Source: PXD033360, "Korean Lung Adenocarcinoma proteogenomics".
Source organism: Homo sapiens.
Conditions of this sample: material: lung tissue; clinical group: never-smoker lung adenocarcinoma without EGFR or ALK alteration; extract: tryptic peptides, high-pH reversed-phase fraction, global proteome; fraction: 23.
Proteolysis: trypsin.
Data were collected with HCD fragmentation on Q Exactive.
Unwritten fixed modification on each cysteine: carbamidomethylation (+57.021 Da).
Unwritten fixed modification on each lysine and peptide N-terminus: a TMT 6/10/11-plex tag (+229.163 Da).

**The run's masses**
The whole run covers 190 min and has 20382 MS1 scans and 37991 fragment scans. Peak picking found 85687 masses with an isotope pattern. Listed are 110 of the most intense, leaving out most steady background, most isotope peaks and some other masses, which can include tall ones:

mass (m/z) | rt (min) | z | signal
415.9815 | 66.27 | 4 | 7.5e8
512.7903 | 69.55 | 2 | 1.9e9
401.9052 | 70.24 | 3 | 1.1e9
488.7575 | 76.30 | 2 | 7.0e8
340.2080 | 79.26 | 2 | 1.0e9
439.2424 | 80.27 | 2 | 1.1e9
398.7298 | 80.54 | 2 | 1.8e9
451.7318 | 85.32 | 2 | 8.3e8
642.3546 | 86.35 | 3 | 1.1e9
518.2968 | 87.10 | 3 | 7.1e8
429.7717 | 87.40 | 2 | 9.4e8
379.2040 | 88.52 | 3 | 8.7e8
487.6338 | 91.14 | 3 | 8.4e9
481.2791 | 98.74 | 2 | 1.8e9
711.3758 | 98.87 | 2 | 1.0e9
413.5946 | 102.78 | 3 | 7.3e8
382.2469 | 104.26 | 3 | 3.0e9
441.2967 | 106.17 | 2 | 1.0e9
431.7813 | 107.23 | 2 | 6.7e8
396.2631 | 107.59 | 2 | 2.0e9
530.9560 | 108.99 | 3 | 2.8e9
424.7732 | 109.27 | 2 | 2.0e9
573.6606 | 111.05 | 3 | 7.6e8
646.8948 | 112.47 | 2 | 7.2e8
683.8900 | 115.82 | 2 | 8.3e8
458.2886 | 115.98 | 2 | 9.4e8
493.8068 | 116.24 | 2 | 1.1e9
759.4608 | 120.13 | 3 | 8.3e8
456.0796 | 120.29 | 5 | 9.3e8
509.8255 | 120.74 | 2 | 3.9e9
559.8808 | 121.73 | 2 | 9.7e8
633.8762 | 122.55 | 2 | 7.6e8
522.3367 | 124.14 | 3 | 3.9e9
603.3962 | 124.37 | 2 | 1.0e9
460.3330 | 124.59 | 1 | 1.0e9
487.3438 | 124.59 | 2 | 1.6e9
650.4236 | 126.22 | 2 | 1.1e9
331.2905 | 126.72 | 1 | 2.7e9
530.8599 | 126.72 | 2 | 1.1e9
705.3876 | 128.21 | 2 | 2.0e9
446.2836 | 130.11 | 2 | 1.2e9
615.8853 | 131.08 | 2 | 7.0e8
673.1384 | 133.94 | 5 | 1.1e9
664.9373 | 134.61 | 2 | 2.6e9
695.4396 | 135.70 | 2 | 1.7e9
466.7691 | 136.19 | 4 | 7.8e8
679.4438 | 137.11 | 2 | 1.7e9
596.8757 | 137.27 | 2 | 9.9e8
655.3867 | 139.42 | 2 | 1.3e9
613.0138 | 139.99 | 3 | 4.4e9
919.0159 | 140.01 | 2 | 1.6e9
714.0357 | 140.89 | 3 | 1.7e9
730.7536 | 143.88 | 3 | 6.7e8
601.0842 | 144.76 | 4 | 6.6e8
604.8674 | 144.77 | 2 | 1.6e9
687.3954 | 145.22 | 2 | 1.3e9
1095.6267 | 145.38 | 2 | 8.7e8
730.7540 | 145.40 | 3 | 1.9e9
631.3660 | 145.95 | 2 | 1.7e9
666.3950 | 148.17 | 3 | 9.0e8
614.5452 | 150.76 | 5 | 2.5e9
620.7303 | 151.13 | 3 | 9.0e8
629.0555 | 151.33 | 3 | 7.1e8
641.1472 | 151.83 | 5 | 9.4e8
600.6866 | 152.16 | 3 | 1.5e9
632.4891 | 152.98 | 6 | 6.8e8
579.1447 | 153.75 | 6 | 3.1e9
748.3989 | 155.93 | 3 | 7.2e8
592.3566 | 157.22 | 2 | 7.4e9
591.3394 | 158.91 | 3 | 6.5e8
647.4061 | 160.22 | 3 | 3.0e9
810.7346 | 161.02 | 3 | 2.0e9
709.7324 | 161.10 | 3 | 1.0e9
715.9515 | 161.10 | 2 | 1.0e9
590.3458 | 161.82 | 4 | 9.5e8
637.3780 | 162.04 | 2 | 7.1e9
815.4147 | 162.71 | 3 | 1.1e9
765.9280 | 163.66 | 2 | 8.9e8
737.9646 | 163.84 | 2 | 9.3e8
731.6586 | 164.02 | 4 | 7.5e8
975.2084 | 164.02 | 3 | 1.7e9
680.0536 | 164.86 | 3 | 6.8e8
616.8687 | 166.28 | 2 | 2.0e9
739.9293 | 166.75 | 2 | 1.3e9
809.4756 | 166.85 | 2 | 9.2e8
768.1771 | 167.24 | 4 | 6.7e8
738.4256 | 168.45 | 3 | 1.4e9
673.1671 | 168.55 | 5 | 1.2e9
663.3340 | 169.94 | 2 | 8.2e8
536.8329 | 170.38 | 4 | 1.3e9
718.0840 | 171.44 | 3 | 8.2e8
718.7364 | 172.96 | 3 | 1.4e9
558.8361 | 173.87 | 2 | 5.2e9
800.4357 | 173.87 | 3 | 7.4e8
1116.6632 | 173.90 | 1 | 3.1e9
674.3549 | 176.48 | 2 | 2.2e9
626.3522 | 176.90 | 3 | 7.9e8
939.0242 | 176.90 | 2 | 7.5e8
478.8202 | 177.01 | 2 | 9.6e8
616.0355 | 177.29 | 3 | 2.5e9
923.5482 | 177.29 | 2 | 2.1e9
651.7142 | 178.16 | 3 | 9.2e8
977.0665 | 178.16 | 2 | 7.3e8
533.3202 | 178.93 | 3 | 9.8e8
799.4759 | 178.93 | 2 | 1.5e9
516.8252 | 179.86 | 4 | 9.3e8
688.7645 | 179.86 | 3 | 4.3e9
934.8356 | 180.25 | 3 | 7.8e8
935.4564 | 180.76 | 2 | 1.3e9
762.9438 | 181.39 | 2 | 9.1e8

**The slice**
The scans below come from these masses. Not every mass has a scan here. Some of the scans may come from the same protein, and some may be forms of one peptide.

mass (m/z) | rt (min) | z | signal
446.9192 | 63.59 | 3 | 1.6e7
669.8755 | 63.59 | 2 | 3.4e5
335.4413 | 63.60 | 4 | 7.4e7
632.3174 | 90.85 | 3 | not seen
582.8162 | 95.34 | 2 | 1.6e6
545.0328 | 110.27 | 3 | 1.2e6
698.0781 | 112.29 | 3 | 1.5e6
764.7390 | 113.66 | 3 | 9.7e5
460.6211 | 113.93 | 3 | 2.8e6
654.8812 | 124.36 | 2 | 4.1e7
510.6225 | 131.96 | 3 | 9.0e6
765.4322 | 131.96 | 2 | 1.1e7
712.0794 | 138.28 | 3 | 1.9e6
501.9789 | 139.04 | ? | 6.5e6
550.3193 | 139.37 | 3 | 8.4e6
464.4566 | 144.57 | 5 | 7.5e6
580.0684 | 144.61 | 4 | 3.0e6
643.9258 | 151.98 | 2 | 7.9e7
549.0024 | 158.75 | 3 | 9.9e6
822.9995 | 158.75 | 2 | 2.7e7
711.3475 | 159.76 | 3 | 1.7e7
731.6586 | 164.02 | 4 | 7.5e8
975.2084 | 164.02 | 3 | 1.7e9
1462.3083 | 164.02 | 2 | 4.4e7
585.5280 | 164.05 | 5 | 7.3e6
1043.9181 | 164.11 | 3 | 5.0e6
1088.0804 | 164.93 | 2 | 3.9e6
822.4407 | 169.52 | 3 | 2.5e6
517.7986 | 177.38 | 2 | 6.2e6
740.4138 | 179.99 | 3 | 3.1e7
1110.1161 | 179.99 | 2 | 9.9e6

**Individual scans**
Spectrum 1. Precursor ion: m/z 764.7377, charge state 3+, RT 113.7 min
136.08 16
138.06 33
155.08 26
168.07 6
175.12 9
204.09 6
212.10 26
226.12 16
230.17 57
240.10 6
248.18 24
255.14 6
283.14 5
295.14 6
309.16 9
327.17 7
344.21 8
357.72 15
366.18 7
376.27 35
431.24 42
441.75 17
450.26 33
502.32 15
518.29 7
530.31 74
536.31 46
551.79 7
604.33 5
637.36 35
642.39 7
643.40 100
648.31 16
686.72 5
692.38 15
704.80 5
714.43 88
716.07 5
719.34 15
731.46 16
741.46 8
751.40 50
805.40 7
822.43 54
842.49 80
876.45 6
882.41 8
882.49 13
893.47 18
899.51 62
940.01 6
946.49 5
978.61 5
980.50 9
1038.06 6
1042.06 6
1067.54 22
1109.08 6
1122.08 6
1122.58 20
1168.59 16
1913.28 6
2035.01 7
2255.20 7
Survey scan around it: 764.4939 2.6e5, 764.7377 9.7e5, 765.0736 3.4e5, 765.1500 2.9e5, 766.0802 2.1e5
Putative peptide: NSVLAQGPGATSSAANTCK
Estimated probability: 99%
From: Terminal uridylyltransferase 7 (TUT7, Q5VYS8)
Fragment annotation: int(GP) 155.08; int(GPG) 212.10; int(PGA) 226.12; whole tag 230.17; int(QGP) 283.14; int(PGAT) 327.17; b1 344.21; y1 376.27; b2 431.24; a3 502.32; y2-H2O 518.29; b3 530.31; y2 536.31; y3 637.36; b4 643.40; b5 714.43; y4 751.40; y5-NH3 805.40; y5 822.43; b6 842.49; y6-NH3 876.45; b7-NH3 882.49; y6 893.47; b7 899.51; y7 980.50; y8 1067.54; y9 1168.59

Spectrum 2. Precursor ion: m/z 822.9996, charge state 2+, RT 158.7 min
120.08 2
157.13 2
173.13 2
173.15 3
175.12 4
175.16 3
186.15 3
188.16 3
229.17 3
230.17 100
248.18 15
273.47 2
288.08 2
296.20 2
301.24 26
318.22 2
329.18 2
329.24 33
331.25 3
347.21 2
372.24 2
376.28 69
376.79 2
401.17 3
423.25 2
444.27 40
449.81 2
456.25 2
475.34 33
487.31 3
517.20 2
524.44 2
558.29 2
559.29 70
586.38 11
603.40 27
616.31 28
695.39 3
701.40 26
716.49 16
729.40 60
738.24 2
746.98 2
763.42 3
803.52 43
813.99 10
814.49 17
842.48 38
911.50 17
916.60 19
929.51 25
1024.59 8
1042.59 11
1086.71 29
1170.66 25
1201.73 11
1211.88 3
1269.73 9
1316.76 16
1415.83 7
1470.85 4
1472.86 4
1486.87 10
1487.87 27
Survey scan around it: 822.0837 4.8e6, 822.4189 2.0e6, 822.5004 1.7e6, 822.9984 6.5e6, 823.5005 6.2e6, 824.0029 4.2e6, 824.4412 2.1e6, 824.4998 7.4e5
Putative peptide: VDDGLISLQVK
Estimated probability: 99%
From: Pyruvate kinase PKM (PKM, P14618)
Fragment annotation: whole tag 230.17; int(DDG) 288.08; a1 301.24; int(SLQ) 329.18; b1 329.24; y1 376.28; int(DDGL) 401.17; b2 444.27; y2 475.34; b3 559.29; y3-NH3 586.38; y3 603.40; b4 616.31; a5 701.40; y4 716.49; b5 729.40; y5 803.52; precursor-H2O^2 813.99; precursor-NH3^2 814.49; b6 842.48; b7-H2O 911.50; y6 916.60; b7 929.51; b8-H2O 1024.59; b8 1042.59; y8 1086.71; b9 1170.66; y9 1201.73; b10 1269.73; y10 1316.76

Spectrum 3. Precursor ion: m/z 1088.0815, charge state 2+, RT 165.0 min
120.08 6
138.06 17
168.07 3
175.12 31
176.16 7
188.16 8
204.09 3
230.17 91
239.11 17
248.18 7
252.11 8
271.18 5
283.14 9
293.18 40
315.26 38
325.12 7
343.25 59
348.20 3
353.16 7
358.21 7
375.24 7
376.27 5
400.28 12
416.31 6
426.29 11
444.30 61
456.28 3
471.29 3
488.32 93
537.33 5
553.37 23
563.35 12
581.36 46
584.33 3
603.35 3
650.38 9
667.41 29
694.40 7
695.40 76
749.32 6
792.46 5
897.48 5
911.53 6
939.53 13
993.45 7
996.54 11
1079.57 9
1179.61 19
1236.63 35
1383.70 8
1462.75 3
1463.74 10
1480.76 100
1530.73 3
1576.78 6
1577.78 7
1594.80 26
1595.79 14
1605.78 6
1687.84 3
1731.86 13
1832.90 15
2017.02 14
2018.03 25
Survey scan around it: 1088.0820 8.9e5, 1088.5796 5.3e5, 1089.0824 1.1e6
Putative peptide: ITHNPFGPGQFFDLSIR
Estimated probability: 99%
From: Galectin-4 (LGALS4, P56470)
Fragment annotation: immonium F 120.08; y1 175.12; whole tag 230.17; int(TH) 239.11; int(HN) 252.11; y2-NH3 271.18; int(PGQ) 283.14; a1 315.26; b1 343.25; int(THN) 353.16; y3-NH3 358.21; y3 375.24; a2 416.31; b2-H2O 426.29; b2 444.30; y4-NH3 471.29; y4 488.32; a3 553.37; b3-H2O 563.35; b3 581.36; y5 603.35; a4 667.41; b4 695.40; b5 792.46; y7 897.48; a6 911.53; b6 939.53; b7 996.54; precursor-NH3^2 1079.57; y10 1179.61; y11 1236.63; y12 1383.70; y13-H2O 1462.75; y13-NH3 1463.74; y13 1480.76; y14-H2O 1576.78; y14-NH3 1577.78; y14 1594.80; b13 1687.84; y15 1731.86; y16 1832.90

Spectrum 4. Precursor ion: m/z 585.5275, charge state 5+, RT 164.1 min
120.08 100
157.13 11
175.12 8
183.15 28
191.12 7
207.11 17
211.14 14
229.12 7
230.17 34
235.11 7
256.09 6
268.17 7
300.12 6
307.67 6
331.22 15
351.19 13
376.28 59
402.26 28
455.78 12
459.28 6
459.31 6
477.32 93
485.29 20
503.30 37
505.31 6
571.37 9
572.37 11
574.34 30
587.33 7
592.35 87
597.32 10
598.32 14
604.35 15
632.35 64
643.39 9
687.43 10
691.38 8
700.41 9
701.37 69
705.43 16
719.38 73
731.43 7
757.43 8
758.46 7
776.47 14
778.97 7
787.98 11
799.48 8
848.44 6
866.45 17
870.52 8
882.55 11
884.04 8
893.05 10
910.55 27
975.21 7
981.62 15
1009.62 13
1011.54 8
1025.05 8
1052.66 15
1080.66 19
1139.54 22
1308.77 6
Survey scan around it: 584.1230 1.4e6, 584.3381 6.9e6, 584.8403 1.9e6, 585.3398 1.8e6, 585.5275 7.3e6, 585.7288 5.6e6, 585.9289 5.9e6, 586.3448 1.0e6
Putative peptide: TATESFASDPILYRPVAVALDTK
Estimated probability: 99%
From: Pyruvate kinase PKM (PKM, P14618)
Fragment annotation: immonium F 120.08; int(PI-CO) 183.15; int(SF-CO) 207.11; int(PI) 211.14; int(LD) 229.12; whole tag 230.17; int(SF) 235.11; int(PVA) 268.17; int(SDP) 300.12; b1 331.22; y1 376.28; b2 402.26; y2-H2O 459.31; y2 477.32; b3-H2O 485.29; b3 503.30; y3-H2O 574.34; y3 592.35; a4 604.35; b4 632.35; int(PILYR) 643.39; y4-H2O 687.43; a5 691.38; b5-H2O 701.37; y4 705.43; b5 719.38; y11^2 731.43; y5-H2O 758.46; y5 776.47; y12-H2O^2 778.97; y12^2 787.98; b6-H2O 848.44; b6 866.45; y14-H2O^2 884.04; y14^2 893.05; precursor^3 975.21; b17^2 1025.05; b9 1139.54

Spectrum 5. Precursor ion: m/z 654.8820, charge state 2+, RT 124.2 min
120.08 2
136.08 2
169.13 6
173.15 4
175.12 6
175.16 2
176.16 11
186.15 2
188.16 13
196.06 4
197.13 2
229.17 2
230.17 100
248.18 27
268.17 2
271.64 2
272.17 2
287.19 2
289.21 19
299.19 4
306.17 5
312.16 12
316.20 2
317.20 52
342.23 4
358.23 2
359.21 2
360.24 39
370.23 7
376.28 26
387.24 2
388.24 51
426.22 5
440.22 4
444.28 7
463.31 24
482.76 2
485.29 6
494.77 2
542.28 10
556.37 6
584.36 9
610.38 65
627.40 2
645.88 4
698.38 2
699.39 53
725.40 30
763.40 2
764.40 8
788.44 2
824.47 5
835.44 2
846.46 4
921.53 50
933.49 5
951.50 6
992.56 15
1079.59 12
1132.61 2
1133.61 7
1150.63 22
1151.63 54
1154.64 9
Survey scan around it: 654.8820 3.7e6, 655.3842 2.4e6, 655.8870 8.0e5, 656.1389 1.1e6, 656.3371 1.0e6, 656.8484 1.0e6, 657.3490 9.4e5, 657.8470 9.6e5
Putative peptide: SAPVDFSK
Estimated probability: 99%
From: LRP chaperone MESD (MESD, Q14696)
Fragment annotation: immonium F 120.08; int(PV-CO) 169.13; int(PV) 197.13; whole tag 230.17; int(APV) 268.17; a1 289.21; int(PVD) 312.16; b1 317.20; a2 360.24; b2-H2O 370.23; y1 376.28; b2 388.24; y2 463.31; b3 485.29; a4 556.37; b4 584.36; y3 610.38; precursor-H2O^2 645.88; b5 699.39; y4 725.40; y5 824.47; b6 846.46; y6 921.53; b7 933.49; y7 992.56

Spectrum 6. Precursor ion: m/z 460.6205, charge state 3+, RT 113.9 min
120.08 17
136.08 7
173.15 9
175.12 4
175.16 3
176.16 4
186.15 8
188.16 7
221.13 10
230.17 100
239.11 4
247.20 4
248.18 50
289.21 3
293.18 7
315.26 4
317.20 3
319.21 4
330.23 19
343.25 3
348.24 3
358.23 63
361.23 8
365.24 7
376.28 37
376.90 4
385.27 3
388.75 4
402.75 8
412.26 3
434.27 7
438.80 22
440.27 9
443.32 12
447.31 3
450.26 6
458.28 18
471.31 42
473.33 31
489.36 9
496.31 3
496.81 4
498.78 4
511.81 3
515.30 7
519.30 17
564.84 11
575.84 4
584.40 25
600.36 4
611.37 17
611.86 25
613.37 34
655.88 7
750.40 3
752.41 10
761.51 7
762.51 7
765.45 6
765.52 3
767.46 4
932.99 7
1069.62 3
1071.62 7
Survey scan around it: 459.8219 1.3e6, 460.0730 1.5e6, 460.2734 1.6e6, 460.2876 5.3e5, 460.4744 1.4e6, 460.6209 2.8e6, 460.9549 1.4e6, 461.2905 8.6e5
Putative peptide: unknown

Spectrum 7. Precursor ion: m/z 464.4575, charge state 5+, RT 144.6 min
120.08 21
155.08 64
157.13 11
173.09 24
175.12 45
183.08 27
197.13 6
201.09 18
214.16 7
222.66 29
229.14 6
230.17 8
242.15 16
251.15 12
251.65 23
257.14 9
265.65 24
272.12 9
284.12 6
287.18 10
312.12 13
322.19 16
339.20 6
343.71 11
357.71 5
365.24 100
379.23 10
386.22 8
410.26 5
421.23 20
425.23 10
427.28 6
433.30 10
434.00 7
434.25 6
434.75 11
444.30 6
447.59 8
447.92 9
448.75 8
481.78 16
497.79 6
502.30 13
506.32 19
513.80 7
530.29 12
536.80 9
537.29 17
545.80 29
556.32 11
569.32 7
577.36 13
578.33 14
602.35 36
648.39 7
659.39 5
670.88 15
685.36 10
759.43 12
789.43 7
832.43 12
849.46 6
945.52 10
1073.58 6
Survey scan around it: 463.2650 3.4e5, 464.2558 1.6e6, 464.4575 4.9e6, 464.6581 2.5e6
Putative peptide: EAEAAIYHLQLFEELRR as its M+1 isotope
Estimated probability: 99%
From: Pyruvate kinase PKM (PKM, P14618)
Fragment annotation: immonium F 120.08; y1 175.12; y3^2 222.66; whole tag 230.17; int(AEA) 272.12; y4^2 287.18; y6^2 425.23; y3-NH3 427.28; y3 444.30; y10^3 447.59; y10^3 iso1 447.92; y7^2 481.78; int(LQLF) 502.30; y8-H2O^2 536.80; y8-NH3^2 537.29; y8^2 545.80; y4-NH3 556.32; y9^2 602.35; y10^2 670.88; y5-NH3 685.36; y6-NH3 832.43; y6 849.46; y7-NH3 945.52; y8-NH3 1073.58

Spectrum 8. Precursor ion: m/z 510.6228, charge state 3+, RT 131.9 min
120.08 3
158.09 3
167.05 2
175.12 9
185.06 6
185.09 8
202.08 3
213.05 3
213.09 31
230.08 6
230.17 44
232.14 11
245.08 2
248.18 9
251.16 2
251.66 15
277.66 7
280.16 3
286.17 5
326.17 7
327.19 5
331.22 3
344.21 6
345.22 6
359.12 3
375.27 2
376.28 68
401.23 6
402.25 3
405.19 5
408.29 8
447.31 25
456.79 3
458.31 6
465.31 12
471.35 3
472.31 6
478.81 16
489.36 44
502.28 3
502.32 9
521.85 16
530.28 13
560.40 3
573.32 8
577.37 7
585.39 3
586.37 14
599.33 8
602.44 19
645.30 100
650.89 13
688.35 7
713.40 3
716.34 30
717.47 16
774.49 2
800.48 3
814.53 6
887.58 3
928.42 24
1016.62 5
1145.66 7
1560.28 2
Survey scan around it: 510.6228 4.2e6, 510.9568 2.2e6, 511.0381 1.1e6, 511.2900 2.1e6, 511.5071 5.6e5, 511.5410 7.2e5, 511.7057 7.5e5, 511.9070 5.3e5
Putative peptide: NGEDAPDLLK
Estimated probability: 99%
From: Sodium-dependent phosphate transport protein 2B (SLC34A2, O95436)
Fragment annotation: int(PD-CO) 185.09; int(PD) 213.09; whole tag 230.17; int(ED) 245.08; int(PDL) 326.17; b1 344.21; y1 376.28; b2 401.23; y2-H2O 471.35; y2 489.36; a3 502.28; b3 530.28; y3 602.44; b4 645.30; a5 688.35; b5 716.34; y4 717.47; y5 814.53; b7 928.42

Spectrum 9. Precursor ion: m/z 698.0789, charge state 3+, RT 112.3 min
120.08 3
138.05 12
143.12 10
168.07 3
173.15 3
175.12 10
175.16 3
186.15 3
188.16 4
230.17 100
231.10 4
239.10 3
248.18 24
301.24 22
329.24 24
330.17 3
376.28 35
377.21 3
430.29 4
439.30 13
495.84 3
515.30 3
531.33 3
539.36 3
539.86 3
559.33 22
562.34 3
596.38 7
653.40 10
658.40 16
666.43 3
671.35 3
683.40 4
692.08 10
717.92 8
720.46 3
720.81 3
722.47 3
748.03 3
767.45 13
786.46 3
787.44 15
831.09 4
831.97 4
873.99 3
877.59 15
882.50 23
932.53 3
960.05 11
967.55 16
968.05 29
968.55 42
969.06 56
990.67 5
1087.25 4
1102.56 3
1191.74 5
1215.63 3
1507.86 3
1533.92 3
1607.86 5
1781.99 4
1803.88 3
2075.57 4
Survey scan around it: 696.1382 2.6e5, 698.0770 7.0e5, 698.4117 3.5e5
Putative peptide: VTEVENGGSLGSKK
Estimated probability: 99%
From: Pyruvate kinase PKM (PKM, P14618)
Fragment annotation: whole tag 230.17; int(TE) 231.10; a1 301.24; b1 329.24; int(TEV) 330.17; y1 376.28; b2 430.29; y4^2 439.30; y5^2 495.84; a3 531.33; y6^2 539.36; y6^2 iso1 539.86; b3 559.33; y8^2 596.38; y9^2 653.40; b4 658.40; precursor-H2O^3 692.08; y10^2 717.92; y11^2 767.45; b5 787.44; y12^2 831.97; y13-NH3^2 873.99; y4 877.59; y13^2 882.50; y5 990.67; b9 1102.56; y8 1191.74

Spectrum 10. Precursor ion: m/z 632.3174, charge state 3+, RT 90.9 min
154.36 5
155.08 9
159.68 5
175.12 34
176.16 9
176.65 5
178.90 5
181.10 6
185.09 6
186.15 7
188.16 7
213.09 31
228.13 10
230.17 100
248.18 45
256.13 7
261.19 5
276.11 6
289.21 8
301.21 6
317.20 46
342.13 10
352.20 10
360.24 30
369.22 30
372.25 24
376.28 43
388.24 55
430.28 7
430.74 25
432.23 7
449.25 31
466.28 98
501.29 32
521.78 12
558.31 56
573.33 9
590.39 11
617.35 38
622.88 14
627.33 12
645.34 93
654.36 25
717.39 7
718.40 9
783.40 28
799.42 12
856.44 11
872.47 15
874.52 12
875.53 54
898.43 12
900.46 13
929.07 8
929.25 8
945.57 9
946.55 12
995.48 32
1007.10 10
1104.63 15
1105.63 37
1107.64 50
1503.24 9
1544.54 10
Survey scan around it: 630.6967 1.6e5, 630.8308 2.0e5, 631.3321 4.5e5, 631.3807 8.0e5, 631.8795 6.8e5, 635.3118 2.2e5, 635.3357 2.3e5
Putative peptide: AAEGSPGTPDESTPPPR
Estimated probability: 99%
From: LRP chaperone MESD (MESD, Q14696)
Fragment annotation: y1 175.12; whole tag 230.17; int(PGT) 256.13; b1 301.21; int(PDE) 342.13; y3-NH3 352.20; y3 369.22; b2 372.25; y4-NH3 449.25; y4 466.28; b3 501.29; b4 558.31; a5 617.35; b5-H2O 627.33; b5 645.34; y6 654.36; y7 783.40; b7 799.42; a8 872.47; y8 898.43; b8 900.46; y9 995.48

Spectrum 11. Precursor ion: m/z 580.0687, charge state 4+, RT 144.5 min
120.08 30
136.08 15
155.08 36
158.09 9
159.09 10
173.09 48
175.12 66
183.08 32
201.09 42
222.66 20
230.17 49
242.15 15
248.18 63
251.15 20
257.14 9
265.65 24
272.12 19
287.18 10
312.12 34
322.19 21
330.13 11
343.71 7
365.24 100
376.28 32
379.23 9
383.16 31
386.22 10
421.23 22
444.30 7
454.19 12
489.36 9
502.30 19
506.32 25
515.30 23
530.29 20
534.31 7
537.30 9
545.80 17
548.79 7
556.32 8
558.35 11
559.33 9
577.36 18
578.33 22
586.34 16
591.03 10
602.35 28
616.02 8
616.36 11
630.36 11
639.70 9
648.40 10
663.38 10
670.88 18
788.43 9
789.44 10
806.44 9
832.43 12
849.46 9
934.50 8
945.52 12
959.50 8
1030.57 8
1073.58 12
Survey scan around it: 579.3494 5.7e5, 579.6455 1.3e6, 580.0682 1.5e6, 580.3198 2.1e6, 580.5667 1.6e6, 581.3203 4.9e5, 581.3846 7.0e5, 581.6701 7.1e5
Putative peptide: EAEAAIYHLQLFEELRR
Estimated probability: 90%
From: Pyruvate kinase PKM (PKM, P14618)
Fragment annotation: immonium F 120.08; immonium Y 136.08; y1-NH3 158.09; y1 175.12; y3^2 222.66; whole tag 230.17; int(AEA) 272.12; y4^2 287.18; y3 444.30; y8-NH3^2 537.30; y8^2 545.80; b8-H2O^2 548.79; y4-NH3 556.32; y9^2 602.35; y10^2 670.88; y6-NH3 832.43; y6 849.46; y7-NH3 945.52; b7-H2O 959.50; y8-NH3 1073.58

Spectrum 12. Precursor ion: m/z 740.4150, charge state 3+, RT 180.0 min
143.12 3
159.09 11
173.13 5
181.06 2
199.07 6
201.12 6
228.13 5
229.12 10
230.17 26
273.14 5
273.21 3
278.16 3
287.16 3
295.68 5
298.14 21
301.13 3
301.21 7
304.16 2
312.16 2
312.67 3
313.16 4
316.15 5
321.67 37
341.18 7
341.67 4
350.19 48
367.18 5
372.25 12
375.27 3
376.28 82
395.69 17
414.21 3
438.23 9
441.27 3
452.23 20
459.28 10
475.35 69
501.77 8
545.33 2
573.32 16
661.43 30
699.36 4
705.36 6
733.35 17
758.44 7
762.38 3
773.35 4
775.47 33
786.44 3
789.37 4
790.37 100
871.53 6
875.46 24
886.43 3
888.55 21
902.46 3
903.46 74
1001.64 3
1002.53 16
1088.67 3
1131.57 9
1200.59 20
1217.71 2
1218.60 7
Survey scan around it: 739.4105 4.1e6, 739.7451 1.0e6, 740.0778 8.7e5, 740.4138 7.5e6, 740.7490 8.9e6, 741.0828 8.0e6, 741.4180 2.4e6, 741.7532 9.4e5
Putative peptide: AASNCGIVESILNWVK
Estimated probability: 99%
From: DNA topoisomerase 2-beta (TOP2B, Q02880)
Fragment annotation: immonium W 159.09; int(SI-CO) 173.13; int(SI) 201.12; int(LN) 228.13; int(VE) 229.12; whole tag 230.17; int(NW-CO) 273.14; a1 273.21; int(VES-H2O) 298.14; int(NW) 301.13; b1 301.21; int(VES) 316.15; b2 372.25; y1 376.28; int(LNW) 414.21; b3-H2O 441.27; b3 459.28; y2 475.35; a4 545.33; b4 573.32; y3 661.43; a5 705.36; b5 733.35; y4-NH3 758.44; a6 762.38; b6-NH3 773.35; y4 775.47; b6 790.37; y5-NH3 871.53; a7 875.46; b7-NH3 886.43; y5 888.55; b7 903.46; y6 1001.64; b8 1002.53; y7 1088.67; b9 1131.57; b10-H2O 1200.59; y8 1217.71; b10 1218.60

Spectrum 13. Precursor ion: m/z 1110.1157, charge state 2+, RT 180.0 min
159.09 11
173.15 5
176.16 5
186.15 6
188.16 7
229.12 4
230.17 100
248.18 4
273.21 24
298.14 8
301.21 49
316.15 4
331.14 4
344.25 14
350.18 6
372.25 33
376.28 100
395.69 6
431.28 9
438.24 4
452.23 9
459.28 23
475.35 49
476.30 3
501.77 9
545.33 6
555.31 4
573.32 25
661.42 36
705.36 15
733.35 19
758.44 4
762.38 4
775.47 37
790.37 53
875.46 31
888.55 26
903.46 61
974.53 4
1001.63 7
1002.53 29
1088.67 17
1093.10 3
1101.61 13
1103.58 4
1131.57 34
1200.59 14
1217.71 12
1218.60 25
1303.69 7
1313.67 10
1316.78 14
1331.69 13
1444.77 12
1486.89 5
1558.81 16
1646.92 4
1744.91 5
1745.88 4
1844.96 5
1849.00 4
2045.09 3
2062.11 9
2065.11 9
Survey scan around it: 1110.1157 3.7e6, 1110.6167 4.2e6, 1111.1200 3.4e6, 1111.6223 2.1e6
Same neutral mass as scan 12, at another charge and at about the same time. Recurring here: scan 12's y1, y2, y3, y4, y5, y6, y7 and y8.
Putative peptide: AASNCGIVESILNWVK
Estimated probability: 99%
From: DNA topoisomerase 2-beta (TOP2B, Q02880)
Fragment annotation: immonium W 159.09; int(VE) 229.12; whole tag 230.17; a1 273.21; int(VES-H2O) 298.14; b1 301.21; int(VES) 316.15; int(CGI) 331.14; a2 344.25; b2 372.25; y1 376.28; a3 431.28; b3 459.28; y2 475.35; a4 545.33; b4-H2O 555.31; b4 573.32; y3 661.42; a5 705.36; b5 733.35; y4-NH3 758.44; a6 762.38; y4 775.47; b6 790.37; a7 875.46; y5 888.55; b7 903.46; a8 974.53; y6 1001.63; b8 1002.53; y7 1088.67; precursor-NH3^2 1101.61; a9 1103.58; b9 1131.57; b10-H2O 1200.59; y8 1217.71; b10 1218.60; a11 1303.69; b11-H2O 1313.67; y9 1316.78; b11 1331.69; b12 1444.77; y11 1486.89; b13 1558.81; y12 1646.92; b14 1744.91

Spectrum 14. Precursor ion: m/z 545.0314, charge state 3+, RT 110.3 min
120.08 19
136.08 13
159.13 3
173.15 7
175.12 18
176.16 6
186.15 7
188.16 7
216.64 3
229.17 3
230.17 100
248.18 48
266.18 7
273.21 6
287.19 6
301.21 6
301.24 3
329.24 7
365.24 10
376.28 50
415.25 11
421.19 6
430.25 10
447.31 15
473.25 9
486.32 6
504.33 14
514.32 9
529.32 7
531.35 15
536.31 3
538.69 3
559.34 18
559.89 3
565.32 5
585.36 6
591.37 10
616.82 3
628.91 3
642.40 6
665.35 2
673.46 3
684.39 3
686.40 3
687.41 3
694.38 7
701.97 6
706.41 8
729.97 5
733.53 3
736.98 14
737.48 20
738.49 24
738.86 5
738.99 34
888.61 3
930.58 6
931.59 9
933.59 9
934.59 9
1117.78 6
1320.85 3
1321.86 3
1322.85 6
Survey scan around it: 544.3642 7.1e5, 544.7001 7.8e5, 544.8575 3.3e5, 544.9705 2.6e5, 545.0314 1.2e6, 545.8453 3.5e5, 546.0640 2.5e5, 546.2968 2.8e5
Putative peptide: GQVATVIKK as its M+2 isotope
Estimated probability: 85%
Other candidates: another sequence or form (prob. 15%)
From: Sodium-dependent phosphate transport protein 2B (SLC34A2, O95436)
Fragment annotation: whole tag 230.17; b1 287.19; y1 376.28; b2 415.25; a3 486.32; b3 514.32; precursor-NH3^3 538.69; b4 585.36; b5 686.40; b5 iso1 687.41; y2 733.53; y6 1117.78

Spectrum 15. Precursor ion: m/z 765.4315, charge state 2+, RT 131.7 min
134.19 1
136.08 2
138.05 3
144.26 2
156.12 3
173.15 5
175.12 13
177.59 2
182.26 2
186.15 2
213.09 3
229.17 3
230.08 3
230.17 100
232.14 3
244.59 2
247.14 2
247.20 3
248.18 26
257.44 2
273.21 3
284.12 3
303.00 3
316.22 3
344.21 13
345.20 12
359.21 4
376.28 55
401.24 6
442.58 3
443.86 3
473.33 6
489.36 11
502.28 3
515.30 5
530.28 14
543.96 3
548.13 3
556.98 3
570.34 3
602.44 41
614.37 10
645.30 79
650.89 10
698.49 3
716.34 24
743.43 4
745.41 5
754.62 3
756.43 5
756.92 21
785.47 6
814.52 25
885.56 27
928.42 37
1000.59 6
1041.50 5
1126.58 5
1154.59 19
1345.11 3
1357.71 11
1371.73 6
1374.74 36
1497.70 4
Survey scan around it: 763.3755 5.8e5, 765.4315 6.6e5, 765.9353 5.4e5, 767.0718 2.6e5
The same neutral mass as scan 8, in a different charge state and at about the same time. Recurring here: scan 8's b3, b4, b5, b7, y1, y2, y3 and y5.
Putative peptide: NGEDAPDLLK
Estimated probability: 99%
From: Sodium-dependent phosphate transport protein 2B (SLC34A2, O95436)
Fragment annotation: int(PD) 213.09; whole tag 230.17; int(DAP) 284.12; a1 316.22; b1 344.21; y1 376.28; b2 401.24; y2 489.36; a3 502.28; b3 530.28; y3 602.44; b4 645.30; b5 716.34; precursor-H2O^2 756.43; precursor-NH3^2 756.92; y5 814.52; y6 885.56; b7 928.42; y7 1000.59; b8 1041.50; b9 1154.59

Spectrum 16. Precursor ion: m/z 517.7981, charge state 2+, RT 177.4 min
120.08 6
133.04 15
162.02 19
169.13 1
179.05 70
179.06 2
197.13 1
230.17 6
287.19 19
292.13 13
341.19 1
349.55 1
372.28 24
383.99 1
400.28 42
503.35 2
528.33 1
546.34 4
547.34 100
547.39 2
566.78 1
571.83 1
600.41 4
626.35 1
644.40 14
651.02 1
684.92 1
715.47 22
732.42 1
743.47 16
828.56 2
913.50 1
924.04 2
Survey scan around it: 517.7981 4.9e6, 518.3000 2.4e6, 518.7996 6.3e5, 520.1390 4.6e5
Putative peptide: GIFPVLC
Estimated probability: 99%
From: Pyruvate kinase PKM (PKM, P14618)
Fragment annotation: immonium F 120.08; immonium C(cam) 133.04; int(PV-CO) 169.13; y1 179.05; int(PV) 197.13; whole tag 230.17; b1 287.19; y2 292.13; a2 372.28; b2 400.28; b3 547.34; b4 644.40; a5 715.47; b5 743.47

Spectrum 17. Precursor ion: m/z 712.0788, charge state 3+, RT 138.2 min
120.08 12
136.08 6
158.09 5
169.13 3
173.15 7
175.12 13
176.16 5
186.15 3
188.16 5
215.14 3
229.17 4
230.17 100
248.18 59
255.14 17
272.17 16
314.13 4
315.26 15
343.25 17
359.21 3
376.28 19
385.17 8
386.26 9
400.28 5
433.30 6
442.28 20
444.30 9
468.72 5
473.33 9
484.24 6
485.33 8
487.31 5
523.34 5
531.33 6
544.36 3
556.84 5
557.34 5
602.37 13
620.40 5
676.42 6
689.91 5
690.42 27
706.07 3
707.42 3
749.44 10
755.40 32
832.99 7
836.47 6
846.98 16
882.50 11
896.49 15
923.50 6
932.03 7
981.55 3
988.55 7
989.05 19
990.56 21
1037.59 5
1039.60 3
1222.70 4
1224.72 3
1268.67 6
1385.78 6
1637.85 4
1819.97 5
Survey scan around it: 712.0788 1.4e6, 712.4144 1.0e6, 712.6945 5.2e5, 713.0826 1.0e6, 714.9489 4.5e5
Putative peptide: ITSAFSSVKPSEAVPR
Estimated probability: 99%
From: Junctional cadherin 5-associated protein (JCAD, Q9P266)
Fragment annotation: immonium F 120.08; y1-NH3 158.09; y1 175.12; whole tag 230.17; y2-NH3 255.14; y2 272.17; int(PSE) 314.13; a1 315.26; b1 343.25; int(PSEA) 385.17; y4 442.28; b2 444.30; int(PSEAV) 484.24; b3 531.33; int(SVK) 544.36; y8^2 556.84; y8^2 iso1 557.34; b4 602.37; b9^2 690.42; precursor-H2O^3 706.07; b5 749.44; y7 755.40; b6 836.47; b12^2 846.98; b13^2 882.50; y15^2 896.49; b7 923.50; b14^2 932.03; y11 1385.78

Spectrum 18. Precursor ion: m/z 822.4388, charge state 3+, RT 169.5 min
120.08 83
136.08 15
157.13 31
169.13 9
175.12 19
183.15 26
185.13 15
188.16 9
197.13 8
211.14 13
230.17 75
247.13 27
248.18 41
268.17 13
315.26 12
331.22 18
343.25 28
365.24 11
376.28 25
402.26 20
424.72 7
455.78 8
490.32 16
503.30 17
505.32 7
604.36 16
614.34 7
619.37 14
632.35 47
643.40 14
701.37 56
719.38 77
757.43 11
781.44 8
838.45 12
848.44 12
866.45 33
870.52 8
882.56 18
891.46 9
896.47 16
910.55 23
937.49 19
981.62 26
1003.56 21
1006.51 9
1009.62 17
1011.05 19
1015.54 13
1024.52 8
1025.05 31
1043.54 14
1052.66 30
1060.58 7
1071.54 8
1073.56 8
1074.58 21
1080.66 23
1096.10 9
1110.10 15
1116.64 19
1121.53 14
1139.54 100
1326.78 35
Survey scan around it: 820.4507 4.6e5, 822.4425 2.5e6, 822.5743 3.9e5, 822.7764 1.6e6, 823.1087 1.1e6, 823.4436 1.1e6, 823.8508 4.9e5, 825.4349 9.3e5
Against scan 4, this peptide measures about 458.31 Da lighter. Recurring here: that scan's b1, b2, b3, b4, b5, b6, b9 and b17^2. Moved by the same mass: that scan's y4 to 247.13 (y2 here).
Putative peptide: TATESFASDPILYRPVAVALD
Estimated probability: 99%
From: Pyruvate kinase PKM (PKM, P14618)
Fragment annotation: immonium F 120.08; immonium Y 136.08; int(AL-CO) 157.13; int(PV-CO) 169.13; int(PI-CO) 183.15; int(AL) 185.13; int(PV) 197.13; int(PI) 211.14; whole tag 230.17; y2 247.13; int(PVA) 268.17; b1 331.22; b2 402.26; b3 503.30; b4-H2O 614.34; b4 632.35; int(PILYR) 643.40; b5-H2O 701.37; b5 719.38; a6 838.45; b6-H2O 848.44; b6 866.45; b14^2 891.46; b7 937.49; y9 1003.56; b8-H2O 1006.51; b8 1024.52; b17^2 1025.05; b18^2 1074.58; b19^2 1110.10; y10 1116.64; b9-H2O 1121.53; b9 1139.54; y12 1326.78

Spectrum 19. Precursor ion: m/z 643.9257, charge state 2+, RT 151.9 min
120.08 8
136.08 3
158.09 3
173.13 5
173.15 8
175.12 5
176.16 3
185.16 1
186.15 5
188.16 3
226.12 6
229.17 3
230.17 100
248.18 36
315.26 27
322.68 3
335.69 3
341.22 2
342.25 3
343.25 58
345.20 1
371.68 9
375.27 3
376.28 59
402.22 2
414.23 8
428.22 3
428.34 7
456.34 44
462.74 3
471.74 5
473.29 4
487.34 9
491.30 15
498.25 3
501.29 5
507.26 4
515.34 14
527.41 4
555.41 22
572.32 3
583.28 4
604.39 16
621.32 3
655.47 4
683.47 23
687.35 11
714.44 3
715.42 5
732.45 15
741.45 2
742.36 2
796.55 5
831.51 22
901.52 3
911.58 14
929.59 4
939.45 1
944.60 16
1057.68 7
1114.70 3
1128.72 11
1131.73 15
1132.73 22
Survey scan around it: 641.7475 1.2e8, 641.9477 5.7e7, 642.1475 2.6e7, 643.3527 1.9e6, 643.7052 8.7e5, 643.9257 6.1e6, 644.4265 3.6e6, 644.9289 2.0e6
Putative peptide: LIVQLDK
Estimated probability: 99%
From: Sodium-dependent phosphate transport protein 2B (SLC34A2, O95436)
Fragment annotation: whole tag 230.17; a1 315.26; int(IVQ) 341.22; b1 343.25; y1 376.28; a2 428.34; b2 456.34; y2-H2O 473.29; y2 491.30; a3 527.41; b3 555.41; y3 604.39; a4 655.47; b4 683.47; y4-H2O 714.44; y4-NH3 715.42; y4 732.45; b5 796.55; y5 831.51; b6 911.58; y6 944.60

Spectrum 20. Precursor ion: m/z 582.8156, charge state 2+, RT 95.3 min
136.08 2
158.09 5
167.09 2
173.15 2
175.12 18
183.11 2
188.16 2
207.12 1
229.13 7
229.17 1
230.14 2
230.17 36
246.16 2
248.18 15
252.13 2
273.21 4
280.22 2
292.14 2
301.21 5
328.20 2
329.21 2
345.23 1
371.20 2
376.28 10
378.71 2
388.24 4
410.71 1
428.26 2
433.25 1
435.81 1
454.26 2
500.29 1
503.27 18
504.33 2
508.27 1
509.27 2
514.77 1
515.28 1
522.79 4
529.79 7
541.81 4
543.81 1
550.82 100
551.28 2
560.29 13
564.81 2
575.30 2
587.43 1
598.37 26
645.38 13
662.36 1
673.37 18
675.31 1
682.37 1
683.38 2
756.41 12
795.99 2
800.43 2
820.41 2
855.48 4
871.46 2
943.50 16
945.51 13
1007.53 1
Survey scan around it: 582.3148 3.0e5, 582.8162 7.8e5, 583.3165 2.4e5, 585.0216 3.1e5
Putative peptide: ASDGIM[Oxidation]VAR
Estimated probability: 99%
From: Pyruvate kinase PKM (PKM, P14618)
Fragment annotation: y1-NH3 158.09; y1 175.12; y2-NH3 229.13; whole tag 230.17; y2 246.16; a1 273.21; b1 301.21; y3-NH3 328.20; y3 345.23; b2 388.24; y4-CH4SO 428.26; b3 503.27; precursor-CH4SO^2 550.82; b4 560.29; y6-CH4SO 598.37; a5 645.38; y6 662.36; b5 673.37; b6-CH4SO 756.41; y8-CH4SO 800.43; b6 820.41; b7-CH4SO 855.48

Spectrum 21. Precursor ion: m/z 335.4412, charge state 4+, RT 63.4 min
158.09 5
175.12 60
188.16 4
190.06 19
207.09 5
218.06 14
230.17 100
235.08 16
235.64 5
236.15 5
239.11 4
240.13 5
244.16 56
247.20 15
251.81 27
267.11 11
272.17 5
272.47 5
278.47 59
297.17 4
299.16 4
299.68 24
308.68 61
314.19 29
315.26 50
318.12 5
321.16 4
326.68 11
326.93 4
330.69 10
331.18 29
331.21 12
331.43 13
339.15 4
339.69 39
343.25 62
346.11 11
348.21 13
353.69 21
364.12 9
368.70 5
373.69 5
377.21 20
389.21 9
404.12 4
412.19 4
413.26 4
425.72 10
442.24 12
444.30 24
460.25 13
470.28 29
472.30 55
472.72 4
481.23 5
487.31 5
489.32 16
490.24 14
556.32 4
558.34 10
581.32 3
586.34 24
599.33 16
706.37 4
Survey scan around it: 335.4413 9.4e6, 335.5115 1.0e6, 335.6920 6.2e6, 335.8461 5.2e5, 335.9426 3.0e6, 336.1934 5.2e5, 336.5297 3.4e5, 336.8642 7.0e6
Putative peptide: IENHEGVRR
Estimated probability: 99%
From: Pyruvate kinase PKM (PKM, P14618)
Fragment annotation: y1-NH3 158.09; y1 175.12; whole tag 230.17; y4-NH3^2 235.64; int(HE-CO) 239.11; y4^2 244.16; y6^3 251.81; int(HE) 267.11; y5-H2O^2 299.68; y5^2 308.68; y2-NH3 314.19; a1 315.26; precursor-NH3^4 331.18; precursor-NH3^4 iso1 331.43; b1 343.25; b4-NH3^2 353.69; y6-NH3^2 368.70; y6^2 377.21; y3-NH3 413.26; y7-NH3^2 425.72; int(EGVR) 442.24; a2 444.30; y4-NH3 470.28; b2 472.30; y4 487.31; y8-NH3^2 490.24; a3 558.34; b3 586.34; y5-NH3 599.33; b4-NH3 706.37

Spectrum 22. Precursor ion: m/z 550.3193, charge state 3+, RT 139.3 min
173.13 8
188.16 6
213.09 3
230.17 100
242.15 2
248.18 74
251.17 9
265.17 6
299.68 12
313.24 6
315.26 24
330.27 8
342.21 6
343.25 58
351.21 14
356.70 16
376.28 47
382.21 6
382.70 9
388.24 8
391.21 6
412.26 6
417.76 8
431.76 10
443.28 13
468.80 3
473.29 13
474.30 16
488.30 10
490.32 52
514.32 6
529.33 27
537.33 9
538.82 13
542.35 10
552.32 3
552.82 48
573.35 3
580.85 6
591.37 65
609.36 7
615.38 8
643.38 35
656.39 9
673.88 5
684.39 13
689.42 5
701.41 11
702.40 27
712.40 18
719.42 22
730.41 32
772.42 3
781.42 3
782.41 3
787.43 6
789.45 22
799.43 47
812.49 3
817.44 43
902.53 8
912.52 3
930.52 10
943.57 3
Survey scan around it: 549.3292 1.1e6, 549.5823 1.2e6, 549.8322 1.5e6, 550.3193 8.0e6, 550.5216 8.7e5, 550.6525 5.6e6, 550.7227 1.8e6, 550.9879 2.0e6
Putative peptide: IWNSSLQTNK
Estimated probability: 99%
From: Carnitine O-acetyltransferase (CRAT, P43155)
Fragment annotation: whole tag 230.17; int(LQ) 242.15; a1 315.26; b1 343.25; y4-H2O^2 351.21; y1 376.28; y2-NH3 473.29; y2 490.32; b2 529.33; y3-H2O 573.35; y3 591.37; a3 615.38; b3 643.38; y4-H2O 701.41; y4-NH3 702.40; b4-H2O 712.40; y4 719.42; b4 730.41; a5 789.45; b5-H2O 799.43; b5 817.44; a6 902.53; b6-H2O 912.52; b6 930.52

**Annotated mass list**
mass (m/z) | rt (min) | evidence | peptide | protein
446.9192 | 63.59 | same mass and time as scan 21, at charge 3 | IENHEGVRR | PKM
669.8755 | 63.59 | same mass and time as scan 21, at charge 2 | IENHEGVRR | PKM
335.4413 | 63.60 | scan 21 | IENHEGVRR | PKM
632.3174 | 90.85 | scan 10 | AAEGSPGTPDESTPPPR | MESD
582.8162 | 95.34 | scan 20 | ASDGIM[Oxidation]VAR | PKM
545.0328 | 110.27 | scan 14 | GQVATVIKK as its M+2 isotope | SLC34A2
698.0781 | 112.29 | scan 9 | VTEVENGGSLGSKK | PKM
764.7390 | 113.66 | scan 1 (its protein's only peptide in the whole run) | NSVLAQGPGATSSAANTCK | TUT7 (rests on one peptide)
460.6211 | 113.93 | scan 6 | unassigned | -
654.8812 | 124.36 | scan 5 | SAPVDFSK | MESD
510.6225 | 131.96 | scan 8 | NGEDAPDLLK | SLC34A2
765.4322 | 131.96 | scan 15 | NGEDAPDLLK | SLC34A2
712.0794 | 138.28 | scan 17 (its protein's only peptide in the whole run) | ITSAFSSVKPSEAVPR | JCAD (rests on one peptide)
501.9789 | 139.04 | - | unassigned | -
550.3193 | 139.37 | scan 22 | IWNSSLQTNK | CRAT
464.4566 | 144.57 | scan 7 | EAEAAIYHLQLFEELRR as its M+1 isotope | PKM
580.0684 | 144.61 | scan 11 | EAEAAIYHLQLFEELRR | PKM
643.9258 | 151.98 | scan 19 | LIVQLDK | SLC34A2
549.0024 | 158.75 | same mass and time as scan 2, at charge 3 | VDDGLISLQVK | PKM
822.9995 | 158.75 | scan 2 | VDDGLISLQVK | PKM
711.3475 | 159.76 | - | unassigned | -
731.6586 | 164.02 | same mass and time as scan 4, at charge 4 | TATESFASDPILYRPVAVALDTK | PKM
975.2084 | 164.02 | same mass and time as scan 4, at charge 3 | TATESFASDPILYRPVAVALDTK | PKM
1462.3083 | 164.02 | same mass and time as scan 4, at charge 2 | TATESFASDPILYRPVAVALDTK | PKM
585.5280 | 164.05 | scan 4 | TATESFASDPILYRPVAVALDTK | PKM
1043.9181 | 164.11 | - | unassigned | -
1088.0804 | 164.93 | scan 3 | ITHNPFGPGQFFDLSIR | LGALS4
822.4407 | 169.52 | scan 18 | TATESFASDPILYRPVAVALD | PKM
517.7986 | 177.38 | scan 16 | GIFPVLC | PKM
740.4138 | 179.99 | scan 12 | AASNCGIVESILNWVK | TOP2B
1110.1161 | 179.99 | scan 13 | AASNCGIVESILNWVK | TOP2B

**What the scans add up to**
- Scans 2, 4, 7, 9, 11, 16, 18, 20 and 21: 8 peptides of Pyruvate kinase PKM (PKM, P14618). These scans cover residues 93-115, 176-186, 194-207, 271-279, 286-294, 384-400 and 468-474 of its 531 residues.
- Scans 5 and 10: 2 peptides of LRP chaperone MESD (MESD, Q14696). These scans cover residues 33-49 and 88-95 of its 234 residues.
- Scans 8, 14, 15 and 19: 3 peptides of Sodium-dependent phosphate transport protein 2B (SLC34A2, O95436). These scans cover residues 256-265, 274-280 and 393-401 of its 690 residues.